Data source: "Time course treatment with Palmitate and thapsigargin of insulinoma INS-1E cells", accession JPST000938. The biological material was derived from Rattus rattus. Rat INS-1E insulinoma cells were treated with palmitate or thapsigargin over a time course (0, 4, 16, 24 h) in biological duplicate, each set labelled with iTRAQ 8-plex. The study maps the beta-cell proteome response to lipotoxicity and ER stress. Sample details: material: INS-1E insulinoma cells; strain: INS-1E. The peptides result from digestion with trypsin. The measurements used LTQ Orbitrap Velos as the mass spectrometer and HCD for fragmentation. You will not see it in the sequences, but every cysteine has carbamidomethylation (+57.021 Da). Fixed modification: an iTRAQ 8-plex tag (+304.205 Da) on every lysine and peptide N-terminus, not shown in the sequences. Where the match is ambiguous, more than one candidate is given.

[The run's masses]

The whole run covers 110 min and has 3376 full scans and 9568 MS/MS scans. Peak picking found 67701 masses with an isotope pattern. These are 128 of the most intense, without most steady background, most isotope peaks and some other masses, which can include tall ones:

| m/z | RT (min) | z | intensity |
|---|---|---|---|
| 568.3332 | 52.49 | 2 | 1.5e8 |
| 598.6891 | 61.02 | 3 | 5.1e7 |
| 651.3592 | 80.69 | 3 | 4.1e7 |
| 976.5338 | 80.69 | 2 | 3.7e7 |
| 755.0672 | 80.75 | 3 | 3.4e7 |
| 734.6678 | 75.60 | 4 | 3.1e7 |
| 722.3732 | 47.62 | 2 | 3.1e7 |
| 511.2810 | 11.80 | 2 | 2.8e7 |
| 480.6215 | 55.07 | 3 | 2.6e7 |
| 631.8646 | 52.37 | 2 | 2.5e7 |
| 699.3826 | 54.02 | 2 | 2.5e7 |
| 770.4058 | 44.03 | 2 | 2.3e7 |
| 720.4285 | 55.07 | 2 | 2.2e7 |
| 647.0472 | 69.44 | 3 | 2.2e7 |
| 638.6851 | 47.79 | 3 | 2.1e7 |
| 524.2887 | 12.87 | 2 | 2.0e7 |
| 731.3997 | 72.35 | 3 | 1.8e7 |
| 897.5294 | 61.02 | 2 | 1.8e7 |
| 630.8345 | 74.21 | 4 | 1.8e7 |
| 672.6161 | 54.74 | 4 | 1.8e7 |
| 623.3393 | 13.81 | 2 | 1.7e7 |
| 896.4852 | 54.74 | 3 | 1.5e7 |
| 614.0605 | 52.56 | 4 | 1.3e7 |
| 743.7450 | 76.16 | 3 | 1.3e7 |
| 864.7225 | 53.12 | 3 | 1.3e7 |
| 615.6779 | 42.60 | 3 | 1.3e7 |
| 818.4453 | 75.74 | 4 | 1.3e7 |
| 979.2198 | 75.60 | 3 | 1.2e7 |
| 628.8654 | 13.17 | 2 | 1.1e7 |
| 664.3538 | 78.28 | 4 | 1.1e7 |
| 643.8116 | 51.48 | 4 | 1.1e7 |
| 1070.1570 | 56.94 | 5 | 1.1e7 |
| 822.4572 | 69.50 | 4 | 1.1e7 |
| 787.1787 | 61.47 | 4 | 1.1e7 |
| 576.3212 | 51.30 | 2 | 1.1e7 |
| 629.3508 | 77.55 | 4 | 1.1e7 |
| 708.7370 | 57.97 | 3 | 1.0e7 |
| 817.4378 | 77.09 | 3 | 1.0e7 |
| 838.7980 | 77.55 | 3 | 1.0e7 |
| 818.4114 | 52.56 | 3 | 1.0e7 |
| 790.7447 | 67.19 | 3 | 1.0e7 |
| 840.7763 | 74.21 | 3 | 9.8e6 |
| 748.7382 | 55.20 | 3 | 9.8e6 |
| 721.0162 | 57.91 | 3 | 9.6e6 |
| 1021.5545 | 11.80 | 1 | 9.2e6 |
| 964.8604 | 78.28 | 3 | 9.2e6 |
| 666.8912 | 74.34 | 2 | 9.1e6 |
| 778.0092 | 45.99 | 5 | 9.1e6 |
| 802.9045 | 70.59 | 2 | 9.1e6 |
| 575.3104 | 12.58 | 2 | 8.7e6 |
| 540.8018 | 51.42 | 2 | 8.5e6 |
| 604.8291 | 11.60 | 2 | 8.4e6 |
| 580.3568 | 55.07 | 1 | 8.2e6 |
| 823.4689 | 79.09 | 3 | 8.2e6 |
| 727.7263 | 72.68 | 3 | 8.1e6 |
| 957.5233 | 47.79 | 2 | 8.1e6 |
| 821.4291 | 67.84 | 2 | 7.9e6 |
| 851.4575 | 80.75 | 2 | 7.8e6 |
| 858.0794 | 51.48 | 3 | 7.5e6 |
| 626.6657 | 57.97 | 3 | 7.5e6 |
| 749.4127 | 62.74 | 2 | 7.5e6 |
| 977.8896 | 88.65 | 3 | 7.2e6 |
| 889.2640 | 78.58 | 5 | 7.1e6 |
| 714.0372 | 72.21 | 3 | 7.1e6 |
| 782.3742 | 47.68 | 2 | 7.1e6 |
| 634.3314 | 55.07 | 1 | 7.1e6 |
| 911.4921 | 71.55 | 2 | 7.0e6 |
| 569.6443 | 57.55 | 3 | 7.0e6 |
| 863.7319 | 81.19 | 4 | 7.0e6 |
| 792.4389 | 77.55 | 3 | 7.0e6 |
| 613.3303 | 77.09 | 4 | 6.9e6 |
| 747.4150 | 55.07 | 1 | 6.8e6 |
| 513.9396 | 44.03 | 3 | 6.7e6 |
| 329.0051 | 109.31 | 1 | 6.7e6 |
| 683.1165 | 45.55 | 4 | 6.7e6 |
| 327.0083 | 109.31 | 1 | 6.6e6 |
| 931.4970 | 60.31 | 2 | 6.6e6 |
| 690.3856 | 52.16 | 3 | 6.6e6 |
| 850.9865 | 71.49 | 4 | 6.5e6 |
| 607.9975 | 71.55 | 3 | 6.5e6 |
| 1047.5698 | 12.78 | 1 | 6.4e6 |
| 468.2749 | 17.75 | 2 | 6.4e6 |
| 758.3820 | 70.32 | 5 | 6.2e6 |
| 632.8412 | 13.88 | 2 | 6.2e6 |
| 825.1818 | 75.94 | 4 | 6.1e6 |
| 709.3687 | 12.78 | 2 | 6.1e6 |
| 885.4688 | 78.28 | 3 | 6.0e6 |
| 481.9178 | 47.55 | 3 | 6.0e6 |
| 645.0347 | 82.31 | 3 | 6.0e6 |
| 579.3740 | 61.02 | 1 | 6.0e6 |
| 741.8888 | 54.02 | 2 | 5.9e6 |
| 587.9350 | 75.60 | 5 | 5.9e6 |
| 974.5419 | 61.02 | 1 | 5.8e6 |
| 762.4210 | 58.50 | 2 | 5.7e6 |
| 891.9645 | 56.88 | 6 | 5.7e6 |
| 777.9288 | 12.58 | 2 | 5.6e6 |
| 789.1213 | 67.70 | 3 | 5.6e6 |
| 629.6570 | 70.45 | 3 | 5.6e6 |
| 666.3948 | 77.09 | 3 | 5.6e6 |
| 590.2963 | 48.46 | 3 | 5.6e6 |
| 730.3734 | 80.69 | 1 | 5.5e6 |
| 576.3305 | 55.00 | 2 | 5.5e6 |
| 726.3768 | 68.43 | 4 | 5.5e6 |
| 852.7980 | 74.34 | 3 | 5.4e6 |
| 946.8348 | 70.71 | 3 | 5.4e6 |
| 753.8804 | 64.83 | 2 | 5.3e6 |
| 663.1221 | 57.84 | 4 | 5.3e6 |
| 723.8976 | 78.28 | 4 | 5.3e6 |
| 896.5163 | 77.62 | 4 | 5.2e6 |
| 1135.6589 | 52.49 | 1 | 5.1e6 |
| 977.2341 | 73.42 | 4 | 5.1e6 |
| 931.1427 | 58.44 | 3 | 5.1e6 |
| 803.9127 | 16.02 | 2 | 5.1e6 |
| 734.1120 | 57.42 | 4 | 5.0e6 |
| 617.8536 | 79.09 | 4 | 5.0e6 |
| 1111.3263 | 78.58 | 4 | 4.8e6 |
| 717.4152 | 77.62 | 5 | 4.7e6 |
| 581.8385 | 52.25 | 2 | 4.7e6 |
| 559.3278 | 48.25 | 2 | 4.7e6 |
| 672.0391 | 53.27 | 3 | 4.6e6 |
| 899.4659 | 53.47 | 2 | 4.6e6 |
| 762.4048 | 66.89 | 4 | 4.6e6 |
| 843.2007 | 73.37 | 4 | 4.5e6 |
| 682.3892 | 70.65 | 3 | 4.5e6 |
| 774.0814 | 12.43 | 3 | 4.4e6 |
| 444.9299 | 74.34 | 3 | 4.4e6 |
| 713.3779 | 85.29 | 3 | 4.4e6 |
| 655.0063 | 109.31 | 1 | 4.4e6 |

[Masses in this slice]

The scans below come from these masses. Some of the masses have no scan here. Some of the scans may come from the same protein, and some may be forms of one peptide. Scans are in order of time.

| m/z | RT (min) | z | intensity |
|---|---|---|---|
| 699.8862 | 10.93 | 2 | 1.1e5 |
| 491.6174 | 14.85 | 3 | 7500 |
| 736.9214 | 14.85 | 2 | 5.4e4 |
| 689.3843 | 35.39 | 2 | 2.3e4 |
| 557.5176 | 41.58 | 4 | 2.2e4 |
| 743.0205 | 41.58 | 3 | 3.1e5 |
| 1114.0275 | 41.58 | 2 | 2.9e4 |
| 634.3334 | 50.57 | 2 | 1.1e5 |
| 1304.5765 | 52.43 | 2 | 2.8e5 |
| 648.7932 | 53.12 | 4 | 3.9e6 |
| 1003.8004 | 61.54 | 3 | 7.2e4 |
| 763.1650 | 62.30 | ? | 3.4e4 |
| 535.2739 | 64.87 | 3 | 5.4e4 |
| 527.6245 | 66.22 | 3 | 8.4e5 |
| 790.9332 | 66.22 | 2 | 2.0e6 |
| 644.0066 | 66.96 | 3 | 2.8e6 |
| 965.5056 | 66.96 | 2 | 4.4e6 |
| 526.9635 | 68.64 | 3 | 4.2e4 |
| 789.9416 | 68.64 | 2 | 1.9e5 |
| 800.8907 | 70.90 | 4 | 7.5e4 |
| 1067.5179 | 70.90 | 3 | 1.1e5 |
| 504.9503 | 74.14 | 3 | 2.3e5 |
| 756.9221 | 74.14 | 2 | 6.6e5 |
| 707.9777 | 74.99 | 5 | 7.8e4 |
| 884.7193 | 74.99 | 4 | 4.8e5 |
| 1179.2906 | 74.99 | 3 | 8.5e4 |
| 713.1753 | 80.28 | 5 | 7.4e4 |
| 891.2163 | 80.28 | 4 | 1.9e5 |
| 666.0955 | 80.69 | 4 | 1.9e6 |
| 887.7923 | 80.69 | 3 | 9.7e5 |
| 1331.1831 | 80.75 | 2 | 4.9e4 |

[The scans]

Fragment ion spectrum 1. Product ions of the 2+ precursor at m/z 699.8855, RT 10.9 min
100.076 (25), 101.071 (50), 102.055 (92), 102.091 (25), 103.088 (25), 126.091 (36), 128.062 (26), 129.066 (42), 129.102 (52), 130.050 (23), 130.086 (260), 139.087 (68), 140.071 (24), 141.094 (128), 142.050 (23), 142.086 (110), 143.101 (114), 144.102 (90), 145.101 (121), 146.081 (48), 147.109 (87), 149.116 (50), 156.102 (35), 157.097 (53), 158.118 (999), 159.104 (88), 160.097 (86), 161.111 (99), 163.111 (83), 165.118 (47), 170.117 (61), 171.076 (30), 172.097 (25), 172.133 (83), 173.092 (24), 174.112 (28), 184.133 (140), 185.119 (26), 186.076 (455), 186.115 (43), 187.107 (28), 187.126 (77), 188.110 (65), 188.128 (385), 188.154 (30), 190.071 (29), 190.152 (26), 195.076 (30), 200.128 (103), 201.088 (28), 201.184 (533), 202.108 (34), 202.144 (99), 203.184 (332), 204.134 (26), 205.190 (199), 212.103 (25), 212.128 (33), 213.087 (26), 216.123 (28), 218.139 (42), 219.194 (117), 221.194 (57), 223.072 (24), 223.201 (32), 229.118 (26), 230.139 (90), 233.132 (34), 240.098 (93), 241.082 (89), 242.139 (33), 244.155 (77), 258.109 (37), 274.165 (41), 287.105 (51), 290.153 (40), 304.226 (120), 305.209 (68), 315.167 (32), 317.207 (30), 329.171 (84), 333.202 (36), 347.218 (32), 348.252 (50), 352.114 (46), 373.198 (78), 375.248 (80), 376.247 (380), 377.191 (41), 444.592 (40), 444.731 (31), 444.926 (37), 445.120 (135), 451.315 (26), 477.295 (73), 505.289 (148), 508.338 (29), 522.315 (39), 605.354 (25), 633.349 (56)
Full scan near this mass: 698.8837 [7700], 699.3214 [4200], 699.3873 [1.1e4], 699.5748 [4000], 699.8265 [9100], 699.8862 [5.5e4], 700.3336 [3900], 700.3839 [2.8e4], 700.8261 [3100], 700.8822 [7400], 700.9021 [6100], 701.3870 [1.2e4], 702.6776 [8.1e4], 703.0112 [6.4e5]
Peptide call: AEQEEGK (good)
Protein: Pinin (Pnn, D3ZAY8, Rattus norvegicus)
Fragment assignments: 101.071: imm(Q), 102.055: imm(E), 305.209: tag ion, 348.252: a1, 376.247: b1, 451.315: y1, 477.295: a2, 505.289: b2, 508.338: y2, 605.354: a3, 633.349: b3

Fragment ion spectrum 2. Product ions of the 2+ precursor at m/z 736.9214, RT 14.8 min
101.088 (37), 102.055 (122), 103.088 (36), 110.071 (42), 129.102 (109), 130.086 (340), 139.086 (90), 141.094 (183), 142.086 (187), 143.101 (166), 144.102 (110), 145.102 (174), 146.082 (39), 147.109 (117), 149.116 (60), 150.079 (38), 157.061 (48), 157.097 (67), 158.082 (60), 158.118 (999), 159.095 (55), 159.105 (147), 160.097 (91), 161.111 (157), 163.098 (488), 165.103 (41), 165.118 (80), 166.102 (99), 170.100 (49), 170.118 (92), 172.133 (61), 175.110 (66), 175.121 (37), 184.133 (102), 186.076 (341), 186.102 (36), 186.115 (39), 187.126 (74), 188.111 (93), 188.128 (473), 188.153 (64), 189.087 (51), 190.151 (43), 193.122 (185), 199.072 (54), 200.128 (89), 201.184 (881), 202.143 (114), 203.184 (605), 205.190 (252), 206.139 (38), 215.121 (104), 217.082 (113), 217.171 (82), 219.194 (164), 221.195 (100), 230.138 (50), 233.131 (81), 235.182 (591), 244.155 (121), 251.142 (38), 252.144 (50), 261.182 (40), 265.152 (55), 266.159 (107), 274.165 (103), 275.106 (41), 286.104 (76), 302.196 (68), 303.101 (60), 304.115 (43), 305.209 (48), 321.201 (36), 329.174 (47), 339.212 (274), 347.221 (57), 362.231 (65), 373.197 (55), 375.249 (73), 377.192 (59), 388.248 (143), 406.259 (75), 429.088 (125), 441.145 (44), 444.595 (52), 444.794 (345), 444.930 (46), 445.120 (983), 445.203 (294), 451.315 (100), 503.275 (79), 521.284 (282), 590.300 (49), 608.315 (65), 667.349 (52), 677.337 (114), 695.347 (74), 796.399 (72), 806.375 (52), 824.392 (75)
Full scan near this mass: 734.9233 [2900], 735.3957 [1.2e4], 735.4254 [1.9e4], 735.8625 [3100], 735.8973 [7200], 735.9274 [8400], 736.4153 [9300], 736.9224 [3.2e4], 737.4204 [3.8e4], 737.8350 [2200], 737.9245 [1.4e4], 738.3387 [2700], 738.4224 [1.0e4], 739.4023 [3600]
Peptide call: TDSSEVVK (good)
Protein: E3 ubiquitin-protein ligase UHRF (Uhrf2, A0ABK0LZ93, Rattus norvegicus)
Fragment assignments: 102.055: imm(E), 305.209: tag ion, 406.259: b1, 451.315: y1, 503.275: b2-H2O, 521.284: b2, 590.300: b3-H2O, 608.315: b3, 667.349: a4, 677.337: b4-H2O, 695.347: b4, 796.399: a5, 806.375: b5-H2O, 824.392: b5

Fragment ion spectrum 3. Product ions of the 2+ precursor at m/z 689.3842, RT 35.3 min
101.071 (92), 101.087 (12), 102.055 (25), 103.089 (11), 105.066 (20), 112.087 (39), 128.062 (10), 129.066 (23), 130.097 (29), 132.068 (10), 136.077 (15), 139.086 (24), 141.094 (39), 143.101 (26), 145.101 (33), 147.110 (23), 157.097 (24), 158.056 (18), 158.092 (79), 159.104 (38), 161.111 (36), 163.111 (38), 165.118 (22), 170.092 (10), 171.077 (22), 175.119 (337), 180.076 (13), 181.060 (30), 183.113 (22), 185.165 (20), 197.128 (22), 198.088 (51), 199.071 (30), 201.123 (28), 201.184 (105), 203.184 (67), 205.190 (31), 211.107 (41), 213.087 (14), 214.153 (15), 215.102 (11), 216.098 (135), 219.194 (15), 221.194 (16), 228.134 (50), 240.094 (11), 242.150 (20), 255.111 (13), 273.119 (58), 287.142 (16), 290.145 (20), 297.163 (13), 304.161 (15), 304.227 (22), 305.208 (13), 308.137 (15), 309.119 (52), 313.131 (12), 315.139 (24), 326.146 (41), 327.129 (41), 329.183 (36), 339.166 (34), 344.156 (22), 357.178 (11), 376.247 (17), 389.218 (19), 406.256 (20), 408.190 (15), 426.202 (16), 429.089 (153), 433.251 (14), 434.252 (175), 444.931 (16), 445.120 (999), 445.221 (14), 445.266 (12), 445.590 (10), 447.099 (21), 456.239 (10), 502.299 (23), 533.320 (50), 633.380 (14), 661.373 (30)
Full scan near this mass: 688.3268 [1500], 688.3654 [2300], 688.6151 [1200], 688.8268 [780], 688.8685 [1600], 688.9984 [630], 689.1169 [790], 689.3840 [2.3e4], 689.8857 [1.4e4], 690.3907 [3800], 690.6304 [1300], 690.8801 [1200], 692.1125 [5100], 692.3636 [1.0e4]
Peptide call: EVQSQLVDR (firm)
Protein: Cellular inhibitor of PP2A (Cip2a, D3ZF50, Rattus norvegicus)
Fragment assignments: 101.071: imm(Q), 102.055: imm(E), 112.087: imm(R-NH3), 158.092: y1-NH3, 175.119: y1, 273.119: y2-NH3, 290.145: y2, 305.208: tag ion, 326.146: int. QSQ-H2O, 329.183: int. SQL, 344.156: int. QSQ, 389.218: y3, 406.256: a1, 434.252: b1, 456.239: int. QLVD, 502.299: y4, 533.320: b2, 633.380: a3, 661.373: b3

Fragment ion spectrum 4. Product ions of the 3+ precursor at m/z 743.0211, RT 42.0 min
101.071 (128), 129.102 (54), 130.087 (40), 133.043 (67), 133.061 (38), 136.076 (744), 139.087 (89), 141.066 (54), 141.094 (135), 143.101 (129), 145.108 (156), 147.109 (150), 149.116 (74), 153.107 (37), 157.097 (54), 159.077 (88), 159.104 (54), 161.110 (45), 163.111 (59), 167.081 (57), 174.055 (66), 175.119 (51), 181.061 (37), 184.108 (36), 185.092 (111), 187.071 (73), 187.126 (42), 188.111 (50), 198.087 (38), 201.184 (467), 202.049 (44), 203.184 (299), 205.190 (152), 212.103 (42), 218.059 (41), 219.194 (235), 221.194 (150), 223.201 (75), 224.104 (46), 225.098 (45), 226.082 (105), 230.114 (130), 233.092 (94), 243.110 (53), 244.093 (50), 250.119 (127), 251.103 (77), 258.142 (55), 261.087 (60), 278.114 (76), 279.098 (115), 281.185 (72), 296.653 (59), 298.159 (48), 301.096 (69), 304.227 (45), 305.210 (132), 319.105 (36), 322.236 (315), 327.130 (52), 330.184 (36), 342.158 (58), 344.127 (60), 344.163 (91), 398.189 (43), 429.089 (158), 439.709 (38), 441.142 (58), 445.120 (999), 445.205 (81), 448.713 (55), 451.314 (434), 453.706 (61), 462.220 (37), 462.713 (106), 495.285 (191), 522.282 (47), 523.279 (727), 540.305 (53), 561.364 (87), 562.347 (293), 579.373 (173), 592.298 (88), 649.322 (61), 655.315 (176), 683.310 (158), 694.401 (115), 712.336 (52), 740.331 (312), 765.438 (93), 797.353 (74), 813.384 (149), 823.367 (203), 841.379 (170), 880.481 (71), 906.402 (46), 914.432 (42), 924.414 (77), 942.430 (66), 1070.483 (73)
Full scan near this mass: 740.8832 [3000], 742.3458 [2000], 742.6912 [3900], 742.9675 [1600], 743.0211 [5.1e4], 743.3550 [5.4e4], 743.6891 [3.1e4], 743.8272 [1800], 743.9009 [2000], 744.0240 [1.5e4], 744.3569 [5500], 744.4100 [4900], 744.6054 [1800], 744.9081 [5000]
Peptide call: W[Dioxidation]CGTTQNYDADQK (good)
Protein: Fibronectin (Fn1, P04937, Rattus norvegicus)
Fragment assignments: 101.071: imm(Q), 133.043: imm(C(cam)), 136.076: imm(Y), 301.096: int. CGT-H2O, 305.210: tag ion, 319.105: int. CGT, 445.205: int. TTQN, 451.314: y1, 495.285: a1, 523.279: b1, 561.364: y2-H2O, 562.347: y2-NH3, 579.373: y2, 655.315: a2, 683.310: b2, 694.401: y3, 712.336: a3, 740.331: b3, 765.438: y4, 813.384: a4, 823.367: b4-H2O, 841.379: b4, 914.432: a5, 924.414: b5-H2O, 942.430: b5, 1070.483: b6

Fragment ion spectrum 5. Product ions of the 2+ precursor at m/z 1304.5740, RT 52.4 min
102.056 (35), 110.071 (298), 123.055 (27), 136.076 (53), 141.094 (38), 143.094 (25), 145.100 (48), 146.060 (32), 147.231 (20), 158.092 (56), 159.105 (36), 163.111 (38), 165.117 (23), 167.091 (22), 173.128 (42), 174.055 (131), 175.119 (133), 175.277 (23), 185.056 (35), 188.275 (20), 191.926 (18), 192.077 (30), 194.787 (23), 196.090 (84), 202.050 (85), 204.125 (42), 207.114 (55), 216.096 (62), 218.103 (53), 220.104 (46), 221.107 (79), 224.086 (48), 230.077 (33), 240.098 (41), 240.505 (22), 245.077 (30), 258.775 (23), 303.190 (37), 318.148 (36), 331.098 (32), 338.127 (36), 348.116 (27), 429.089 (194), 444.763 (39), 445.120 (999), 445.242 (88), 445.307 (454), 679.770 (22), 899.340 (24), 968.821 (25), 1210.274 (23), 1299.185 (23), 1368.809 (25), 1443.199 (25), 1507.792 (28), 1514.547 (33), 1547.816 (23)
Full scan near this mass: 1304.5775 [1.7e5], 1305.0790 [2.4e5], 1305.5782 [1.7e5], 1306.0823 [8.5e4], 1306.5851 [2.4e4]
Peptide call: unassigned

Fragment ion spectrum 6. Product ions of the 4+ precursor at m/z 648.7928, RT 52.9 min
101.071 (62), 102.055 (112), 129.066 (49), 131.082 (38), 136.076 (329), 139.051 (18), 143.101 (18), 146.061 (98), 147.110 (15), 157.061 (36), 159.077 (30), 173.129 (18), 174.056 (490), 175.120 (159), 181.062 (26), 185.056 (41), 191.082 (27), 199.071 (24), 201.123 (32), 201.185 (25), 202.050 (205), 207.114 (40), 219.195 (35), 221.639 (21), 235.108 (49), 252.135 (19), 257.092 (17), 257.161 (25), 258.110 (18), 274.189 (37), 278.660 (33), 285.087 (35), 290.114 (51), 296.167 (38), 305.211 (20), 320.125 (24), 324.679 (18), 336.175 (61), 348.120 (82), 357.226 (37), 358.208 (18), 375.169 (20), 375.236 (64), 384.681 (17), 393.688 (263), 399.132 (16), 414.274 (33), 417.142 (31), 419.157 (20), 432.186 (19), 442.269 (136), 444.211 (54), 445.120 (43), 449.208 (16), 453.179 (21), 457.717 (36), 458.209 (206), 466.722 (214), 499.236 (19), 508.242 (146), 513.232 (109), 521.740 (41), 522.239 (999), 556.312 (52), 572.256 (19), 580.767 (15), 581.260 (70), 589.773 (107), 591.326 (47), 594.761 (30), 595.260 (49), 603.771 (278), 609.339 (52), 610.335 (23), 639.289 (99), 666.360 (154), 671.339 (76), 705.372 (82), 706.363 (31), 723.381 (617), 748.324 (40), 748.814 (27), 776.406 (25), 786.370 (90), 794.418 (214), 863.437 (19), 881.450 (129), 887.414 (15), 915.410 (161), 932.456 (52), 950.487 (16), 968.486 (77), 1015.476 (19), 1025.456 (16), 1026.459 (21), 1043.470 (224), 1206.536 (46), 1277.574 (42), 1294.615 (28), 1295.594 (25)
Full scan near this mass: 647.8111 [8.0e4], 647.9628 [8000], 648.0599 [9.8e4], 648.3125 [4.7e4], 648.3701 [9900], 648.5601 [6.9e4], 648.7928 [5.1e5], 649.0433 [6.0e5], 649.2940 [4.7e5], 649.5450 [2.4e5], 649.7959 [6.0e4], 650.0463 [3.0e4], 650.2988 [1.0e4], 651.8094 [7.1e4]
Peptide call: not identified

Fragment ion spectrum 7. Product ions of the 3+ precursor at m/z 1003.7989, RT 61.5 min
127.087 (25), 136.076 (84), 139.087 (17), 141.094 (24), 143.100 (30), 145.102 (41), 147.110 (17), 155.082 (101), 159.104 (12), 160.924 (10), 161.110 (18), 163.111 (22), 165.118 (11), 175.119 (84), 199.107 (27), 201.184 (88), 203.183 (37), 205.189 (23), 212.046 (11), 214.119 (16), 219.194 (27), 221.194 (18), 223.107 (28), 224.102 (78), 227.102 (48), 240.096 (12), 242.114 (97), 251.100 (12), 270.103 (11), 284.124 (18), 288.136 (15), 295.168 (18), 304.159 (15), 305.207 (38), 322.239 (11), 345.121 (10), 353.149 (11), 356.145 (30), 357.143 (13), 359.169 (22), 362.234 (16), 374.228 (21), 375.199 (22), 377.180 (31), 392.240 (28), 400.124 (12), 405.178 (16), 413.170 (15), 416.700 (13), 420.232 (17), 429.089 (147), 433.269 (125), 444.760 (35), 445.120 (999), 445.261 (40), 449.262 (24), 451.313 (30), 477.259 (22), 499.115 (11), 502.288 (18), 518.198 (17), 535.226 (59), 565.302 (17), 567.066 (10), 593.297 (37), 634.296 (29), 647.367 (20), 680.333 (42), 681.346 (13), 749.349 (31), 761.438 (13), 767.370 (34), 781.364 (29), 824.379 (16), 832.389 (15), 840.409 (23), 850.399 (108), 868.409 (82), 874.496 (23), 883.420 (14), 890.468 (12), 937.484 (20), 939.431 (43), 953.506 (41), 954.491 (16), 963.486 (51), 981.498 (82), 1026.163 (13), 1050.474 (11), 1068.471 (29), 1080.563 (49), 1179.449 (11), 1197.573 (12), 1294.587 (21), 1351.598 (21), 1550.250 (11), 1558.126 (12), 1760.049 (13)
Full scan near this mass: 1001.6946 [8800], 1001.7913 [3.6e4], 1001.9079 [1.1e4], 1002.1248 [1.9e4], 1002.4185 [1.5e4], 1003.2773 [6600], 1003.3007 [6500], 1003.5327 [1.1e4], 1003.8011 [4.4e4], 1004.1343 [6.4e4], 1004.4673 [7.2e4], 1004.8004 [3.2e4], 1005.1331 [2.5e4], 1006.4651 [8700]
Peptide call: QCSSTLVPGSYSSGPEEGTFVCAER (firm)
Protein: MICAL-like protein 1 (Micall1, D3ZQL6, Rattus norvegicus)
Fragment assignments: 136.076: imm(Y), 175.119: y1, 224.102: int. PGS-H2O, 242.114: int. PGS, 284.124: int. GPE, 304.159: y2, 305.207: tag ion, 356.145: int. PEE, 357.143: int. PEE isotope, 375.199: y3, 405.178: int. PGSY, 413.170: int. GPEE, 433.269: b1, 518.198: y4-NH3, 535.226: y4, 565.302: a2, 593.297: b2, 634.296: y5, 680.333: b3, 681.346: b3 isotope, 749.349: b4-H2O, 767.370: b4, 781.364: y6, 840.409: a5, 850.399: b5-H2O, 868.409: b5, 939.431: y8, 953.506: a6, 963.486: b6-H2O, 981.498: b6, 1050.474: y9-H2O, 1068.471: y9, 1080.563: b7, 1294.587: y11, 1351.598: y12

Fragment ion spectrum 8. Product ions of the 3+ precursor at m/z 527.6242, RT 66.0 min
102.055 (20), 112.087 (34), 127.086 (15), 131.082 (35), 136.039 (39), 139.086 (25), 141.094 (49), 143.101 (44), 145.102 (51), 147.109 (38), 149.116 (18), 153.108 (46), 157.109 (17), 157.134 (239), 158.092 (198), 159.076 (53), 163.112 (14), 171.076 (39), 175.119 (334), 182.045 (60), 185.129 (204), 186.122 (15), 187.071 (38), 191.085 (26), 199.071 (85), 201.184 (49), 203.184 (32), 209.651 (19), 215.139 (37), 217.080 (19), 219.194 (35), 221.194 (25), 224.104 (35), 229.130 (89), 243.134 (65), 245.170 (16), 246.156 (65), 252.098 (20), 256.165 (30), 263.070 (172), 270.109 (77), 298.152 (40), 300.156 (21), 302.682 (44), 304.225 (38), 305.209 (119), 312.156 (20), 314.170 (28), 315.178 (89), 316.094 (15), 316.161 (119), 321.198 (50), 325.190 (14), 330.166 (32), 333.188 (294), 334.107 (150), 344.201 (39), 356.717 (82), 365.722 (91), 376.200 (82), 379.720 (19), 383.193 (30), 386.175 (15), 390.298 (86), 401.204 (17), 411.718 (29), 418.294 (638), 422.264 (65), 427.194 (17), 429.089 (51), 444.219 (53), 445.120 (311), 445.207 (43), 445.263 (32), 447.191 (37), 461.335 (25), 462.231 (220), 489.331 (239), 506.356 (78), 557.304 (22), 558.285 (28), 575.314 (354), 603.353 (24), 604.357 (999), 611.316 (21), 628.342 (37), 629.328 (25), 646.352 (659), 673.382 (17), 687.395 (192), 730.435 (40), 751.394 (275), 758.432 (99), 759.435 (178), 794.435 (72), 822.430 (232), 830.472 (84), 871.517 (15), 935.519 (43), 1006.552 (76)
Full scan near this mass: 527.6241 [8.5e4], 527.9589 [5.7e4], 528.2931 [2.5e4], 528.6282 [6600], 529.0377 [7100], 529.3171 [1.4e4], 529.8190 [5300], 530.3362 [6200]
Peptide call: LADM[Oxidation]ALALESAR (firm)
Protein: Short-chain specific acyl-CoA dehydrogenase, mitochondrial (Acads, P15651, Rattus norvegicus)
Fragment assignments: 102.055: imm(E), 112.087: imm(R-NH3), 131.082: int. SA-CO, 157.109: y1-H2O, 157.134: int. AL-CO, 158.092: y1-NH3, 159.076: int. SA, 175.119: y1, 185.129: int. AL, 187.071: int. AD, 199.071: int. ES-H2O, 215.139: int. LE-CO, 217.080: int. ES, 229.130: y2-NH3, 243.134: int. LE, 246.156: y2, 256.165: int. ALA, 263.070: int. DM[Oxidation], 305.209: tag ion, 312.156: int. LES-H2O, 314.170: int. ALE, 315.178: y3-H2O, 316.161: y3-NH3, 330.166: int. LES, 333.188: y3, 334.107: int. ADM[Oxidation], 390.298: a1, 401.204: int. ALES, 418.294: b1, 444.219: y4-H2O, 445.207: y4-NH3, 447.191: int. DM[Oxidation]AL, 461.335: a2, 462.231: y4, 489.331: b2, 557.304: y5-H2O, 558.285: y5-NH3, 575.314: y5, 604.357: b3, 628.342: y6-H2O, 629.328: y6-NH3, 646.352: y6, 687.395: b4-CH4SO, 751.394: b4, 758.432: b5-CH4SO, 759.435: y7, 794.435: a5, 822.430: b5, 830.472: y8, 871.517: b6-CH4SO, 935.519: b6, 1006.552: b7

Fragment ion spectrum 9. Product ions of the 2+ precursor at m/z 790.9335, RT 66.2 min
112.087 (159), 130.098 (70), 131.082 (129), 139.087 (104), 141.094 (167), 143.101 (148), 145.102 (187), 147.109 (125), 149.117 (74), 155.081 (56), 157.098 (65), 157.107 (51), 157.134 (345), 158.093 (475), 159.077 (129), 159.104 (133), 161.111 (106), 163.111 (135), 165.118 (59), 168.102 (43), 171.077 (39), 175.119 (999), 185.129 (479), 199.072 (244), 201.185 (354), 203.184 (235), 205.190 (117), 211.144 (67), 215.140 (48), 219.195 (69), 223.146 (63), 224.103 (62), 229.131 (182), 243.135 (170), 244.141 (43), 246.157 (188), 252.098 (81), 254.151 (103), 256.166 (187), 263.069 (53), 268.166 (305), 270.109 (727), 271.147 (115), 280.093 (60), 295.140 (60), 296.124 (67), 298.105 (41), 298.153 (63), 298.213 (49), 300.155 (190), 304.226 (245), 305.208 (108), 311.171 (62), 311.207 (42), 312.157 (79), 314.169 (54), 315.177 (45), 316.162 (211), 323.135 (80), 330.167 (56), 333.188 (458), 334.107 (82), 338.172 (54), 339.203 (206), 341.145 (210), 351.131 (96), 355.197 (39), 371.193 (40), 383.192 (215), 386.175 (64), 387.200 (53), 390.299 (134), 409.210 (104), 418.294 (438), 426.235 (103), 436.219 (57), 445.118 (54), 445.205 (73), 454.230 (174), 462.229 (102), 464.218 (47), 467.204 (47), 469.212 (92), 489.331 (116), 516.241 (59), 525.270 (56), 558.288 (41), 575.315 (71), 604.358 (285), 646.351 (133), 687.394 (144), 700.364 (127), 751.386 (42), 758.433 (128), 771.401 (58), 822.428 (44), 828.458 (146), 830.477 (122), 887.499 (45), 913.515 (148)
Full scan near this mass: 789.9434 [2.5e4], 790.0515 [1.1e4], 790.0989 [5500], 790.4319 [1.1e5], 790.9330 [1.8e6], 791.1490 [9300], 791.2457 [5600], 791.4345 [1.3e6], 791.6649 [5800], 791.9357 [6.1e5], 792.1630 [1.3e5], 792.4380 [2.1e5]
The same neutral mass as scan 8, in a different charge state and at about the same time. Recurring here: scan 8's b5, y1, y2, y3, y4, y5, y6 and y8.
Peptide call: LADM[Oxidation]ALALESAR (firm)
Protein: Short-chain specific acyl-CoA dehydrogenase, mitochondrial (Acads, P15651, Rattus norvegicus)
Fragment assignments: 112.087: imm(R-NH3), 157.107: y1-H2O, 158.093: y1-NH3, 175.119: y1, 229.131: y2-NH3, 246.157: y2, 256.166: int. ALA, 298.213: int. LAL, 305.208: tag ion, 312.157: int. LES-H2O, 314.169: int. ALE, 315.177: y3-H2O, 316.162: y3-NH3, 330.167: int. LES, 333.188: y3, 334.107: int. ADM[Oxidation], 390.299: a1, 418.294: b1, 445.205: y4-NH3, 462.229: y4, 489.331: b2, 558.288: y5-NH3, 575.315: y5, 604.358: b3, 646.351: y6, 687.394: b4-CH4SO, 751.386: b4, 758.433: b5-CH4SO, 822.428: b5, 830.477: y8, 913.515: y9-CH4SO

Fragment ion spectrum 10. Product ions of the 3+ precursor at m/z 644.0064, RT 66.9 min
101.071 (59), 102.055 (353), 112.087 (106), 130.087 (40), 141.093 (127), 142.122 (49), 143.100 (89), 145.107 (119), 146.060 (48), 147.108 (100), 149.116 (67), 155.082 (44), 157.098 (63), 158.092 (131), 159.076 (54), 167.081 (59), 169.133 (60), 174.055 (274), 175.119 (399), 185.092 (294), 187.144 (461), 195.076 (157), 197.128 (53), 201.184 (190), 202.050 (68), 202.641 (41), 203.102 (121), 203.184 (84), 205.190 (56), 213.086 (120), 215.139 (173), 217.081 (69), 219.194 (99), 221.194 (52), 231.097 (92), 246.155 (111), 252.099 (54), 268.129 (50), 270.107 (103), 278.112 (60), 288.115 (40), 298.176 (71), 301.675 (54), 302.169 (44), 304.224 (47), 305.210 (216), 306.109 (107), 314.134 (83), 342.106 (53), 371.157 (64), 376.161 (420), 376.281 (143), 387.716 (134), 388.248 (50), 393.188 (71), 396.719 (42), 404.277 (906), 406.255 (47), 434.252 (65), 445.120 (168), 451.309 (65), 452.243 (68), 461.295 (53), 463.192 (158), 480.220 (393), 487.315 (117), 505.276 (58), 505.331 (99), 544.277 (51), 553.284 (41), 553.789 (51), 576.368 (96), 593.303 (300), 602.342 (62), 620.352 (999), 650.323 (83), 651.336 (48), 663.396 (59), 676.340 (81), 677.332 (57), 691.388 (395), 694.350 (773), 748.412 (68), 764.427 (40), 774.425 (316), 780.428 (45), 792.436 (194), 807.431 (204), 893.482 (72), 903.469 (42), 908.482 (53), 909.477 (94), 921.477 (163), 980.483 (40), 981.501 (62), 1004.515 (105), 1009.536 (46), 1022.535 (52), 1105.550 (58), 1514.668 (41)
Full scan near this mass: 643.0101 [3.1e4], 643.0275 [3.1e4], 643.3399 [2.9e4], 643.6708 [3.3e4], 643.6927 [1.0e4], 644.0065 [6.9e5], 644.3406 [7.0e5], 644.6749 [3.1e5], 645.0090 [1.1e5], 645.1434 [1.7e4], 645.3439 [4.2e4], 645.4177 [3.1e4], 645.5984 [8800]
Peptide call: VTDATETTITISW[Dioxidation]R (good)
Protein: Fibronectin (Fn1, P04937, Rattus norvegicus)
Fragment assignments: 102.055: imm(E), 112.087: imm(R-NH3), 158.092: y1-NH3, 175.119: y1, 185.092: int. TT-H2O, 187.144: int. TI-CO, 197.128: int. TI-H2O, 203.102: int. TT, 213.086: int. TE-H2O, 215.139: int. TI, 217.081: int. TD, 231.097: int. TE, 270.107: int. TDA-H2O, 278.112: int. SW[Dioxidation]-CO, 288.115: int. TDA, 302.169: int. TIS, 305.210: tag ion, 306.109: int. SW[Dioxidation], 376.161: y2-NH3, 376.281: a1, 393.188: y2, 404.277: b1, 463.192: y3-NH3, 480.220: y3, 487.315: b2-H2O, 505.276: y8++, 505.331: b2, 593.303: y4, 602.342: b3-H2O, 620.352: b3, 663.396: a4, 676.340: y5-H2O, 677.332: y5-NH3, 691.388: b4, 694.350: y5, 774.425: b5-H2O, 792.436: b5, 807.431: y6, 893.482: a6, 903.469: b6-H2O, 908.482: y7, 921.477: b6, 1004.515: b7-H2O, 1009.536: y8, 1022.535: b7, 1105.550: b8-H2O

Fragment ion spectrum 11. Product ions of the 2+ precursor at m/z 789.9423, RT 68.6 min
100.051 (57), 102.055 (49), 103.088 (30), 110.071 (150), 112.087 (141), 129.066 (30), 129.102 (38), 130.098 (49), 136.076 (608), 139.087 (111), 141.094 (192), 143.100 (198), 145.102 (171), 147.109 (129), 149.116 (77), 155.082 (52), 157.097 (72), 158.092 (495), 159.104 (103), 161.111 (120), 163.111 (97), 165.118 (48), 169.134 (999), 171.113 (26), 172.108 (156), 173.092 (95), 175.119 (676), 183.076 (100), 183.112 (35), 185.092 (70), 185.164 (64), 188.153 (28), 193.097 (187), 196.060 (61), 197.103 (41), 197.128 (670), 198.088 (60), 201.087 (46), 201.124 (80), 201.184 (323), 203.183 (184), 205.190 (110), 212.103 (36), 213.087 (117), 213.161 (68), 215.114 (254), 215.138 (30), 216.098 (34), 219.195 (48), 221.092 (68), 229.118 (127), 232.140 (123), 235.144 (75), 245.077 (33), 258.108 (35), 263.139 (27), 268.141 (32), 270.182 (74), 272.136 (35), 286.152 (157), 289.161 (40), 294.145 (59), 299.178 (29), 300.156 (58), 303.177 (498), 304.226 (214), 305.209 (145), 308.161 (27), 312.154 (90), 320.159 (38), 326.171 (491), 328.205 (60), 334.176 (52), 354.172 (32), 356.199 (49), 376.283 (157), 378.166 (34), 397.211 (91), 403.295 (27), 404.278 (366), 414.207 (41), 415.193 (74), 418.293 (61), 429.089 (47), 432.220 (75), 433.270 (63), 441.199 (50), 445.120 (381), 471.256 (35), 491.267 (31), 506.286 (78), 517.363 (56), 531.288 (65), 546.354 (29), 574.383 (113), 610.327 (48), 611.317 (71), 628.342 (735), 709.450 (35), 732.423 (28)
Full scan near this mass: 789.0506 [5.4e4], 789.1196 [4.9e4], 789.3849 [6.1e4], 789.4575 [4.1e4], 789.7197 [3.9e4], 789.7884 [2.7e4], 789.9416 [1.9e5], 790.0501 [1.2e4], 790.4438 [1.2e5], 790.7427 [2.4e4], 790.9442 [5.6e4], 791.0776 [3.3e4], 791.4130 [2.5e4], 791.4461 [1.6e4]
Peptide call: VLGYVDPVEAGR (firm)
Protein: Protein adenylyltransferase FICD (Ficd, Q6AY47, Rattus norvegicus)
Fragment assignments: 102.055: imm(E), 112.087: imm(R-NH3), 136.076: imm(Y), 158.092: y1-NH3, 175.119: y1, 215.114: y2-NH3, 232.140: y2, 258.108: int. EAG, 286.152: y3-NH3, 300.156: int. VEA, 303.177: y3, 305.209: tag ion, 308.161: int. PVE-H2O, 312.154: int. VDP, 320.159: int. GYV, 326.171: int. PVE, 334.176: int. LGY, 376.283: a1, 378.166: int. YVD, 397.211: int. PVEA, 404.278: b1, 414.207: y4-H2O, 415.193: y4-NH3, 432.220: y4, 441.199: int. DPVE, 517.363: b2, 531.288: y5, 574.383: b3, 610.327: y6-H2O, 611.317: y6-NH3, 628.342: y6

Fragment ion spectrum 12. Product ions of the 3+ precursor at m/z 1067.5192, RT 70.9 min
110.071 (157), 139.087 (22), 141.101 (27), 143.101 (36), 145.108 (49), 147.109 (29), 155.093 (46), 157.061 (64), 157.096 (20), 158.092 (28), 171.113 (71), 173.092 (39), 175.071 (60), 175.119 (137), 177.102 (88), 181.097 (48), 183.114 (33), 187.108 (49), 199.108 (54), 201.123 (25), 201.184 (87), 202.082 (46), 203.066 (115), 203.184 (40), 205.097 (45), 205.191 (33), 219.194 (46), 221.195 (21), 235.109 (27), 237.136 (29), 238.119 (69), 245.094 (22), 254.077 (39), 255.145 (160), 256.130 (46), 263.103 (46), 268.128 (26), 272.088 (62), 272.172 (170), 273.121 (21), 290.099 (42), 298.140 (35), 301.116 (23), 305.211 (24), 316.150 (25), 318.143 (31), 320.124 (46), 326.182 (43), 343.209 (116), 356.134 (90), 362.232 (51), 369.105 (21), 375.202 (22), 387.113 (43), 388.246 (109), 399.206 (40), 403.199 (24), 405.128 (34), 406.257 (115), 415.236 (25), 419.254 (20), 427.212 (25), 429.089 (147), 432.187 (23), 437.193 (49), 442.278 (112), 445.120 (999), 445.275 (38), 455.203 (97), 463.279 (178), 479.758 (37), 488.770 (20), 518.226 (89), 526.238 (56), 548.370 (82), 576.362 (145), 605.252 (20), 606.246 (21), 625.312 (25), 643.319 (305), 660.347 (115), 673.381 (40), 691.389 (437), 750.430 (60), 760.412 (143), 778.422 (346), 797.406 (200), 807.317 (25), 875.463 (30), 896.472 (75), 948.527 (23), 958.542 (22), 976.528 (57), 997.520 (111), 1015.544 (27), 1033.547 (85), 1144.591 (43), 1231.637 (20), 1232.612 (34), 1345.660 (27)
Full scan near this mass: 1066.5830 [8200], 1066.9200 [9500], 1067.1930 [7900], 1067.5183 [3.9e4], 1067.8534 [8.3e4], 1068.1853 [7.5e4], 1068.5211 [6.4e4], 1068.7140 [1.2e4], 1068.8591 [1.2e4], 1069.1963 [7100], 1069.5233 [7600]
Peptide call: TGLDSPTGFDSSDVTANSFTVHW[Dioxidation]VAPR (good)
Protein: Fibronectin (Fn1, P04937, Rattus norvegicus)
Fragment assignments: 110.071: imm(H), 157.061: int. SS-H2O, 158.092: y1-NH3, 171.113: int. GL, 173.092: int. TA, 175.071: int. SS, 175.119: y1, 177.102: int. GF-CO, 181.097: int. PT-H2O, 183.114: int. VT-H2O, 199.108: int. PT, 201.123: int. VT, 202.082: int. NS, 203.066: int. DS, 205.097: int. GF, 235.109: int. SF, 237.136: int. VH, 238.119: int. PTG-H2O, 255.145: y2-NH3, 256.130: int. PTG, 263.103: int. FD, 272.088: int. DSS-H2O, 272.172: y2, 273.121: int. ANS, 290.099: int. DSS, 298.140: int. LDS-H2O, 305.211: tag ion, 316.150: int. LDS, 318.143: int. W[Dioxidation]V, 320.124: int. GFD, 326.182: y3-NH3, 343.209: y3, 356.134: int. HW[Dioxidation], 399.206: y6++, 403.199: int. PTGF, 405.128: int. DSSD, 406.257: b1, 442.278: y4, 445.275: b2-H2O, 455.203: int. VHW[Dioxidation], 463.279: b2, 518.226: int. PTGFD, 526.238: int. HW[Dioxidation]VA, 548.370: a3, 576.362: b3, 605.252: int. PTGFDS, 643.319: y5-NH3, 660.347: y5, 673.381: b4-H2O, 691.389: b4, 750.430: a5, 760.412: b5-H2O, 778.422: b5, 797.406: y6, 896.472: y7, 948.527: a7, 976.528: b7, 997.520: y8, 1015.544: b8-H2O, 1033.547: b8, 1144.591: y9, 1231.637: y10, 1345.660: y11

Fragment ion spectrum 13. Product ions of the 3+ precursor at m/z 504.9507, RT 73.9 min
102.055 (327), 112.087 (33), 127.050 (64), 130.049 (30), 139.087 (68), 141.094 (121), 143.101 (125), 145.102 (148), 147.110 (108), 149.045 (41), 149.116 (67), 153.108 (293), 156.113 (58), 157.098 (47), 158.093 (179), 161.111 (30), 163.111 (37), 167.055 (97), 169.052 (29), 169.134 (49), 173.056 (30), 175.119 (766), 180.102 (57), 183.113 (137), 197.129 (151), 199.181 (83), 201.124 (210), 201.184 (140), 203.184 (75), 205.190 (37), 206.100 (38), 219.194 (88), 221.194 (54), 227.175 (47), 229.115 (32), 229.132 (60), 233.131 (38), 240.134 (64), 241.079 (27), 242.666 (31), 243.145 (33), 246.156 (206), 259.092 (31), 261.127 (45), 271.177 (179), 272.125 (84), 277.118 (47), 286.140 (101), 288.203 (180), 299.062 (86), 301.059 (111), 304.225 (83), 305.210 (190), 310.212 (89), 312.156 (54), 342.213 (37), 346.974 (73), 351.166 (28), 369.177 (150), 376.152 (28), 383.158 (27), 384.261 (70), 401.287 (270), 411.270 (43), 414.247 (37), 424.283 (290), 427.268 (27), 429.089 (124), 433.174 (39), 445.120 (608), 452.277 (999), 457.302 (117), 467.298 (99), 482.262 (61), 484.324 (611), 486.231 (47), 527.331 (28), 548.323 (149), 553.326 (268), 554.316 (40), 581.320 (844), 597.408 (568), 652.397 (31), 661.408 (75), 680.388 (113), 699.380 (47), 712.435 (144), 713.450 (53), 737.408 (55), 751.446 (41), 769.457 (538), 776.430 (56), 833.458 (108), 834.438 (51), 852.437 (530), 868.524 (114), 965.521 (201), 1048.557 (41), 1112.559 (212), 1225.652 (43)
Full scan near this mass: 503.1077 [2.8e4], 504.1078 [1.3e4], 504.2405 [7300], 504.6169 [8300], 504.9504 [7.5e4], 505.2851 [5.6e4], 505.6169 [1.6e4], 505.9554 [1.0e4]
Peptide call: FEVGDIM[Oxidation]LIR (firm)
Protein: Purine nucleoside phosphorylase (Pnp, P85973, Rattus norvegicus)
Fragment assignments: 102.055: imm(E), 112.087: imm(R-NH3), 157.098: int. VG, 158.093: y1-NH3, 173.056: int. GD, 175.119: y1, 199.181: int. LI-CO, 201.124: int. EV-CO, 227.175: int. LI, 229.115: int. EV, 233.131: int. IM[Oxidation]-CO, 261.127: int. IM[Oxidation], 271.177: y2-NH3, 272.125: int. VGD, 286.140: int. EVG, 288.203: y2, 305.210: tag ion, 376.152: int. DIM[Oxidation], 384.261: y3-NH3, 401.287: y3, 424.283: a1, 433.174: int. GDIM[Oxidation], 452.277: b1, 484.324: y4-CH4SO, 548.323: y4, 553.326: a2, 581.320: b2, 597.408: y5-CH4SO, 652.397: a3, 661.408: y5, 680.388: b3, 712.435: y6-CH4SO, 713.450: y6-CH4SO isotope, 737.408: b4, 769.457: y7-CH4SO, 776.430: y6, 833.458: y7, 834.438: b5-H2O, 852.437: b5, 868.524: y8-CH4SO, 965.521: b6, 1048.557: b7-CH4SO, 1112.559: b7, 1225.652: b8

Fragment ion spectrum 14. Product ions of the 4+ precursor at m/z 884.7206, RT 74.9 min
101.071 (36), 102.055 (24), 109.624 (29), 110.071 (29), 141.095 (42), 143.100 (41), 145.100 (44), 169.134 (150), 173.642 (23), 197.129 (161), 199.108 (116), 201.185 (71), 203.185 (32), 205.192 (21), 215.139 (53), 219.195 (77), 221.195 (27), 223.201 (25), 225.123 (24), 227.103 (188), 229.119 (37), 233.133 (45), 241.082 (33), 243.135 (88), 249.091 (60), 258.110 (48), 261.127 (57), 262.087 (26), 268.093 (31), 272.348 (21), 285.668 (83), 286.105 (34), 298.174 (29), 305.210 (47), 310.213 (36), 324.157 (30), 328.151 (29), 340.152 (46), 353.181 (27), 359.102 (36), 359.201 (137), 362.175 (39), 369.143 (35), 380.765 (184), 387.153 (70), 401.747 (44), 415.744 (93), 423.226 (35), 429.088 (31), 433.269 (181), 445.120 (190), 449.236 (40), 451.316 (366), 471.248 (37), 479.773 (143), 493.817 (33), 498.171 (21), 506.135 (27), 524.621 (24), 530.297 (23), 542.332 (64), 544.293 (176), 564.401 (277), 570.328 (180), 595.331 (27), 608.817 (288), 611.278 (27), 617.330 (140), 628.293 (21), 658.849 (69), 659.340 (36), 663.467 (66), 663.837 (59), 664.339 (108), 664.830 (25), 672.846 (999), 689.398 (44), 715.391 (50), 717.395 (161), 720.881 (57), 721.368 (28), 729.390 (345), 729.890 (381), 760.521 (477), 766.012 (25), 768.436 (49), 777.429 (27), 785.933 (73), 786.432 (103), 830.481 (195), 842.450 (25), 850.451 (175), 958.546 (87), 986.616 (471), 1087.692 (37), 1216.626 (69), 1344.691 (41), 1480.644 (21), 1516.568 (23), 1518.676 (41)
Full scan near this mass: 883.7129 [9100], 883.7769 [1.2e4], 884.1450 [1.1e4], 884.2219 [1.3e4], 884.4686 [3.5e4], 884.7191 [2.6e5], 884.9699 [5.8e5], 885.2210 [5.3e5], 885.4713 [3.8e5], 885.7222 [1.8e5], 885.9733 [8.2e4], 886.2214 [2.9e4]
Peptide call: QHFIQEEQILEIDCTM[Oxidation]LTPEPVLK (firm)
Protein: Glycine--tRNA ligase (Gars1, Q5I0G4, Rattus norvegicus)
Fragment assignments: 101.071: imm(Q), 102.055: imm(E), 110.071: imm(H), 169.134: int. PV-CO, 197.129: int. PV, 199.108: int. TP, 215.139: int. LT, 225.123: int. LE-H2O, 227.103: int. PE, 229.119: int. ID, 233.133: int. M[Oxidation]L-CO, 243.135: int. LE, 249.091: int. TM[Oxidation], 258.110: int. QE, 261.127: int. M[Oxidation]L, 262.087: int. CT, 285.668: b2++, 305.210: tag ion, 310.213: int. PVL, 324.157: int. PEP, 328.151: int. TPE, 359.201: b3++, 362.175: int. TM[Oxidation]L, 369.143: int. QEE-H2O, 380.765: y4++, 387.153: int. QEE, 415.744: b4++, 423.226: int. PEPV, 433.269: b1, 451.316: y1, 471.248: int. LEID, 479.773: b5++, 493.817: y6++, 542.332: a2, 544.293: b6++, 564.401: y2, 570.328: b2, 608.817: b7++, 663.467: y3, 663.837: b8-H2O++, 664.339: b8-NH3++, 664.830: b8-NH3++ isotope, 672.846: b8++, 689.398: a3, 717.395: b3, 720.881: b9-NH3++, 729.390: b9++, 729.890: b9++ isotope, 760.521: y4, 785.933: b10++, 786.432: b10++ isotope, 830.481: b4, 850.451: b11++, 958.546: b5, 986.616: y6, 1216.626: b7, 1344.691: b8

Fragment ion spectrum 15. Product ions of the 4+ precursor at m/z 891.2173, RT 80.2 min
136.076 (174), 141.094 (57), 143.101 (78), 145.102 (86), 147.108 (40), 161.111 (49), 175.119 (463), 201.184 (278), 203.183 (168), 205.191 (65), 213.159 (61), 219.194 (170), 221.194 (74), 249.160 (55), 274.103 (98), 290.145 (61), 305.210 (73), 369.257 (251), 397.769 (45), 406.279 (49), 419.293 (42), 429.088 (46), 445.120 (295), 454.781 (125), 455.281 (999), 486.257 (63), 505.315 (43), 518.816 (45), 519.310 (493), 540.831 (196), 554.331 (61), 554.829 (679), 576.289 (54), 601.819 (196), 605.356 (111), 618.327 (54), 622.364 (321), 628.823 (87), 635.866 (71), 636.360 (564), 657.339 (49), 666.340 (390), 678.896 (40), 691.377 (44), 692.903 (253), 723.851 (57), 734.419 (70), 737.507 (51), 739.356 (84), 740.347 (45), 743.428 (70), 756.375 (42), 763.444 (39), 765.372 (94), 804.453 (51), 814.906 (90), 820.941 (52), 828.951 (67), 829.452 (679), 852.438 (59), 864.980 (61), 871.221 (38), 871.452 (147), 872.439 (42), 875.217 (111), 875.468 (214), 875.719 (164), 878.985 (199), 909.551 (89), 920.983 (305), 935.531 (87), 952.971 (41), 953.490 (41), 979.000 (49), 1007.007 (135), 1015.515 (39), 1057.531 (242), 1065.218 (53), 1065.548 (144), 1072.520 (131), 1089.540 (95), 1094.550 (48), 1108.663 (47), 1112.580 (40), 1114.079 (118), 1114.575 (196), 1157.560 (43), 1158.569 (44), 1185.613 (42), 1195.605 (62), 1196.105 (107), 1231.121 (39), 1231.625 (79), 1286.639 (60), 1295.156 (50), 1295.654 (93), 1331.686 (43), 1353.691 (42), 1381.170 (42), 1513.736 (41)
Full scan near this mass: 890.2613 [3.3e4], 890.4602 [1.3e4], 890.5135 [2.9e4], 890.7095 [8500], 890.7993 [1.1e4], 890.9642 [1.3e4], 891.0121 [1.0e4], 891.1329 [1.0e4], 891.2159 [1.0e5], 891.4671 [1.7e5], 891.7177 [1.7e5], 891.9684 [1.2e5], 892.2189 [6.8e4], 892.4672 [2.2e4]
Peptide call: KGDQAYLTGDVLVM[Oxidation]DELGYLYFRDR (firm)
Protein: Arachidonate--CoA ligase (Slc27a4, A6JTS4, Rattus norvegicus)
Fragment assignments: 136.076: imm(Y), 175.119: y1, 213.159: int. VL, 274.103: int. TGD, 290.145: y2, 305.210: tag ion, 369.257: b1++, 397.769: b2++, 455.281: b3++, 519.310: b4++, 554.829: b5++, 576.289: y4-NH3, 601.819: y9++, 636.360: b6++, 657.339: y10-H2O++, 666.340: y10++, 692.903: b7++, 723.851: y11++, 734.419: b8-H2O++, 737.507: b1, 739.356: y5-NH3, 740.347: y5-NH3 isotope, 743.428: b8++, 756.375: y5, 820.941: b10-NH3++, 829.452: b10++, 852.438: y6-NH3, 875.217: prec-CH4SO++++, 875.468: prec-CH4SO++++ isotope, 875.719: prec-CH4SO++++ 2nd isotope, 878.985: b11++, 909.551: b3, 920.983: y15-CH4SO++, 935.531: b12++, 952.971: y15++, 1072.520: y8-NH3, 1089.540: y8, 1108.663: b5, 1185.613: y9-NH3, 1331.686: y10

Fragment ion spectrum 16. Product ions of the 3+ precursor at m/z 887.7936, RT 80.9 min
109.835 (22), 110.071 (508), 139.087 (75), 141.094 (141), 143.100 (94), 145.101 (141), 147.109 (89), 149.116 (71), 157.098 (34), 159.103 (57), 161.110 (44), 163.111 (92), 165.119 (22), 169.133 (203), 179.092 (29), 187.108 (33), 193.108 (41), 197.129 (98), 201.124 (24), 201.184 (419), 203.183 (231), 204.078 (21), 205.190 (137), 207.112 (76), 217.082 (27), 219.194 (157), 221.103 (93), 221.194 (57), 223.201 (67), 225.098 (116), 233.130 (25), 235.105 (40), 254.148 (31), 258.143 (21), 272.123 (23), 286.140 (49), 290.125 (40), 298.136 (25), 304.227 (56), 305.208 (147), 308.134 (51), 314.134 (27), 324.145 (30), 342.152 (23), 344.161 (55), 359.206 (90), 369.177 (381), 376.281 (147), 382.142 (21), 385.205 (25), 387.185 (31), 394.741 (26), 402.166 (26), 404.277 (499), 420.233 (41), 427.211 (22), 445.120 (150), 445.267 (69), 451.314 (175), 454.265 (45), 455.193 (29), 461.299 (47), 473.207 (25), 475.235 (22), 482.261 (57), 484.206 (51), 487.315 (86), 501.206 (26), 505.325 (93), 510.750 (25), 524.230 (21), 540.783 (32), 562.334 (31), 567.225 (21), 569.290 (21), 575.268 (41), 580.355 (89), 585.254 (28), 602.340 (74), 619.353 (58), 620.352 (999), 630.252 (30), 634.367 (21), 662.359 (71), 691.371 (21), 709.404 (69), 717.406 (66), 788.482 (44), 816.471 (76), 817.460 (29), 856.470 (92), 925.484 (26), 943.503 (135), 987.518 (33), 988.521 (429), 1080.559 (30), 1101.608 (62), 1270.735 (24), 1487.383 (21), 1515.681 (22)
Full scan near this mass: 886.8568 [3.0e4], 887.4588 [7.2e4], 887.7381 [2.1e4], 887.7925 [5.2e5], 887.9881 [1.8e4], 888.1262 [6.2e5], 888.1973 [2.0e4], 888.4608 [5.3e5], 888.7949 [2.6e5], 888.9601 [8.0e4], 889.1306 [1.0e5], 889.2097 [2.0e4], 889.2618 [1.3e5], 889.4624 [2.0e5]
Peptide call: VTDPVGDIVSFM[Oxidation]HSFEEK (firm)
Protein: FAS-associated factor 2 (Faf2, Q5BK32, Rattus norvegicus)
Fragment assignments: 110.071: imm(H), 157.098: int. VG, 169.133: int. PV-CO, 187.108: int. VS, 197.129: int. PV, 207.112: int. SF-CO, 217.082: int. TD, 225.098: int. HS, 235.105: int. SF, 254.148: int. PVG, 272.123: int. VGD, 286.140: int. GDI, 305.208: tag ion, 314.134: int. TDP, 369.177: int. DPVG, 376.281: a1, 382.142: int. SFM[Oxidation], 385.205: int. VGDI, 404.277: b1, 420.233: y4-NH3++, 451.314: y1, 482.261: int. PVGDI, 487.315: b2-H2O, 501.206: int. HSFE, 505.325: b2, 540.783: y6++, 580.355: y2, 602.340: b3-H2O, 620.352: b3, 709.404: y3, 717.406: b4, 788.482: a5, 816.471: b5, 856.470: y4, 925.484: y5-H2O, 943.503: y5, 988.521: b7, 1080.559: y6, 1101.608: b8

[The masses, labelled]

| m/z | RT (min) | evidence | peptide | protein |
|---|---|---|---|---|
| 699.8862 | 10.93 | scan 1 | AEQEEGK | Pnn |
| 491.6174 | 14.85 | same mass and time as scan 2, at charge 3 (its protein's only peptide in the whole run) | TDSSEVVK | Uhrf2 (rests on one peptide) |
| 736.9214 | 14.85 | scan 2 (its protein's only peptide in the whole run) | TDSSEVVK | Uhrf2 (rests on one peptide) |
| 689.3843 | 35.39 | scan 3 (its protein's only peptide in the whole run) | EVQSQLVDR | Cip2a (rests on one peptide) |
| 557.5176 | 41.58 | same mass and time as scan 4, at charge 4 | W[Dioxidation]CGTTQNYDADQK | Fn1 |
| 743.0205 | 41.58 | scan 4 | W[Dioxidation]CGTTQNYDADQK | Fn1 |
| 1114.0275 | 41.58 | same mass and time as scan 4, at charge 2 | W[Dioxidation]CGTTQNYDADQK | Fn1 |
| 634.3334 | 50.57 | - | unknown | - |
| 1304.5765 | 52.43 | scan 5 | unknown | - |
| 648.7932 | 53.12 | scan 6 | unknown | - |
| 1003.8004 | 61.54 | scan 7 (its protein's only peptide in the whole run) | QCSSTLVPGSYSSGPEEGTFVCAER | Micall1 (rests on one peptide) |
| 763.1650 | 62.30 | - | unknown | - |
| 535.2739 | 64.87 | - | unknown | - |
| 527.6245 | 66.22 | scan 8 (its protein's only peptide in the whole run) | LADM[Oxidation]ALALESAR | Acads (rests on one peptide) |
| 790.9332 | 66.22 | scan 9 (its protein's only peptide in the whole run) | LADM[Oxidation]ALALESAR | Acads (rests on one peptide) |
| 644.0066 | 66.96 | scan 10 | VTDATETTITISW[Dioxidation]R | Fn1 |
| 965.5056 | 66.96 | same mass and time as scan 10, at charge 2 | VTDATETTITISW[Dioxidation]R | Fn1 |
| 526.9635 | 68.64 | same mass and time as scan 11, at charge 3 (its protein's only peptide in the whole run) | VLGYVDPVEAGR | Ficd (rests on one peptide) |
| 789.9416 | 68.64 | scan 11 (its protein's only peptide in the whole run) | VLGYVDPVEAGR | Ficd (rests on one peptide) |
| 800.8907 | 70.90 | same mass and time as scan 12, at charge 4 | TGLDSPTGFDSSDVTANSFTVHW[Dioxidation]VAPR | Fn1 |
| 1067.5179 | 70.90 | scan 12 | TGLDSPTGFDSSDVTANSFTVHW[Dioxidation]VAPR | Fn1 |
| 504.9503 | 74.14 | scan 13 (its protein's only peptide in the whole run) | FEVGDIM[Oxidation]LIR | Pnp (rests on one peptide) |
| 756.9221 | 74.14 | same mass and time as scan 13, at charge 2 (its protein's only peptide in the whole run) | FEVGDIM[Oxidation]LIR | Pnp (rests on one peptide) |
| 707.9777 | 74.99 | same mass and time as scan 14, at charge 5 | QHFIQEEQILEIDCTM[Oxidation]LTPEPVLK | Gars1 |
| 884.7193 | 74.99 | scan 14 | QHFIQEEQILEIDCTM[Oxidation]LTPEPVLK | Gars1 |
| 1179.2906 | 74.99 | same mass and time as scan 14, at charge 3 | QHFIQEEQILEIDCTM[Oxidation]LTPEPVLK | Gars1 |
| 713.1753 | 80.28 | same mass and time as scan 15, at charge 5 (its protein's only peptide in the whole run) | KGDQAYLTGDVLVM[Oxidation]DELGYLYFRDR | Slc27a4 (rests on one peptide) |
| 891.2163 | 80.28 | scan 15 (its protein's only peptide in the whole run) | KGDQAYLTGDVLVM[Oxidation]DELGYLYFRDR | Slc27a4 (rests on one peptide) |
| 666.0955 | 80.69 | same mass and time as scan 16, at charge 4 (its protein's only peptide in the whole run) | VTDPVGDIVSFM[Oxidation]HSFEEK | Faf2 (rests on one peptide) |
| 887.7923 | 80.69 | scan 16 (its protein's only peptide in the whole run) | VTDPVGDIVSFM[Oxidation]HSFEEK | Faf2 (rests on one peptide) |
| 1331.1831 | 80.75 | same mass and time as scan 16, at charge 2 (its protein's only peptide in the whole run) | VTDPVGDIVSFM[Oxidation]HSFEEK | Faf2 (rests on one peptide) |

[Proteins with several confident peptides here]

- Scans 4, 10 and 12: 3 peptides of Fibronectin (Fn1, P04937, Rattus norvegicus). These scans cover residues 445-457, 1446-1472 and 1912-1925 of its 2477 residues.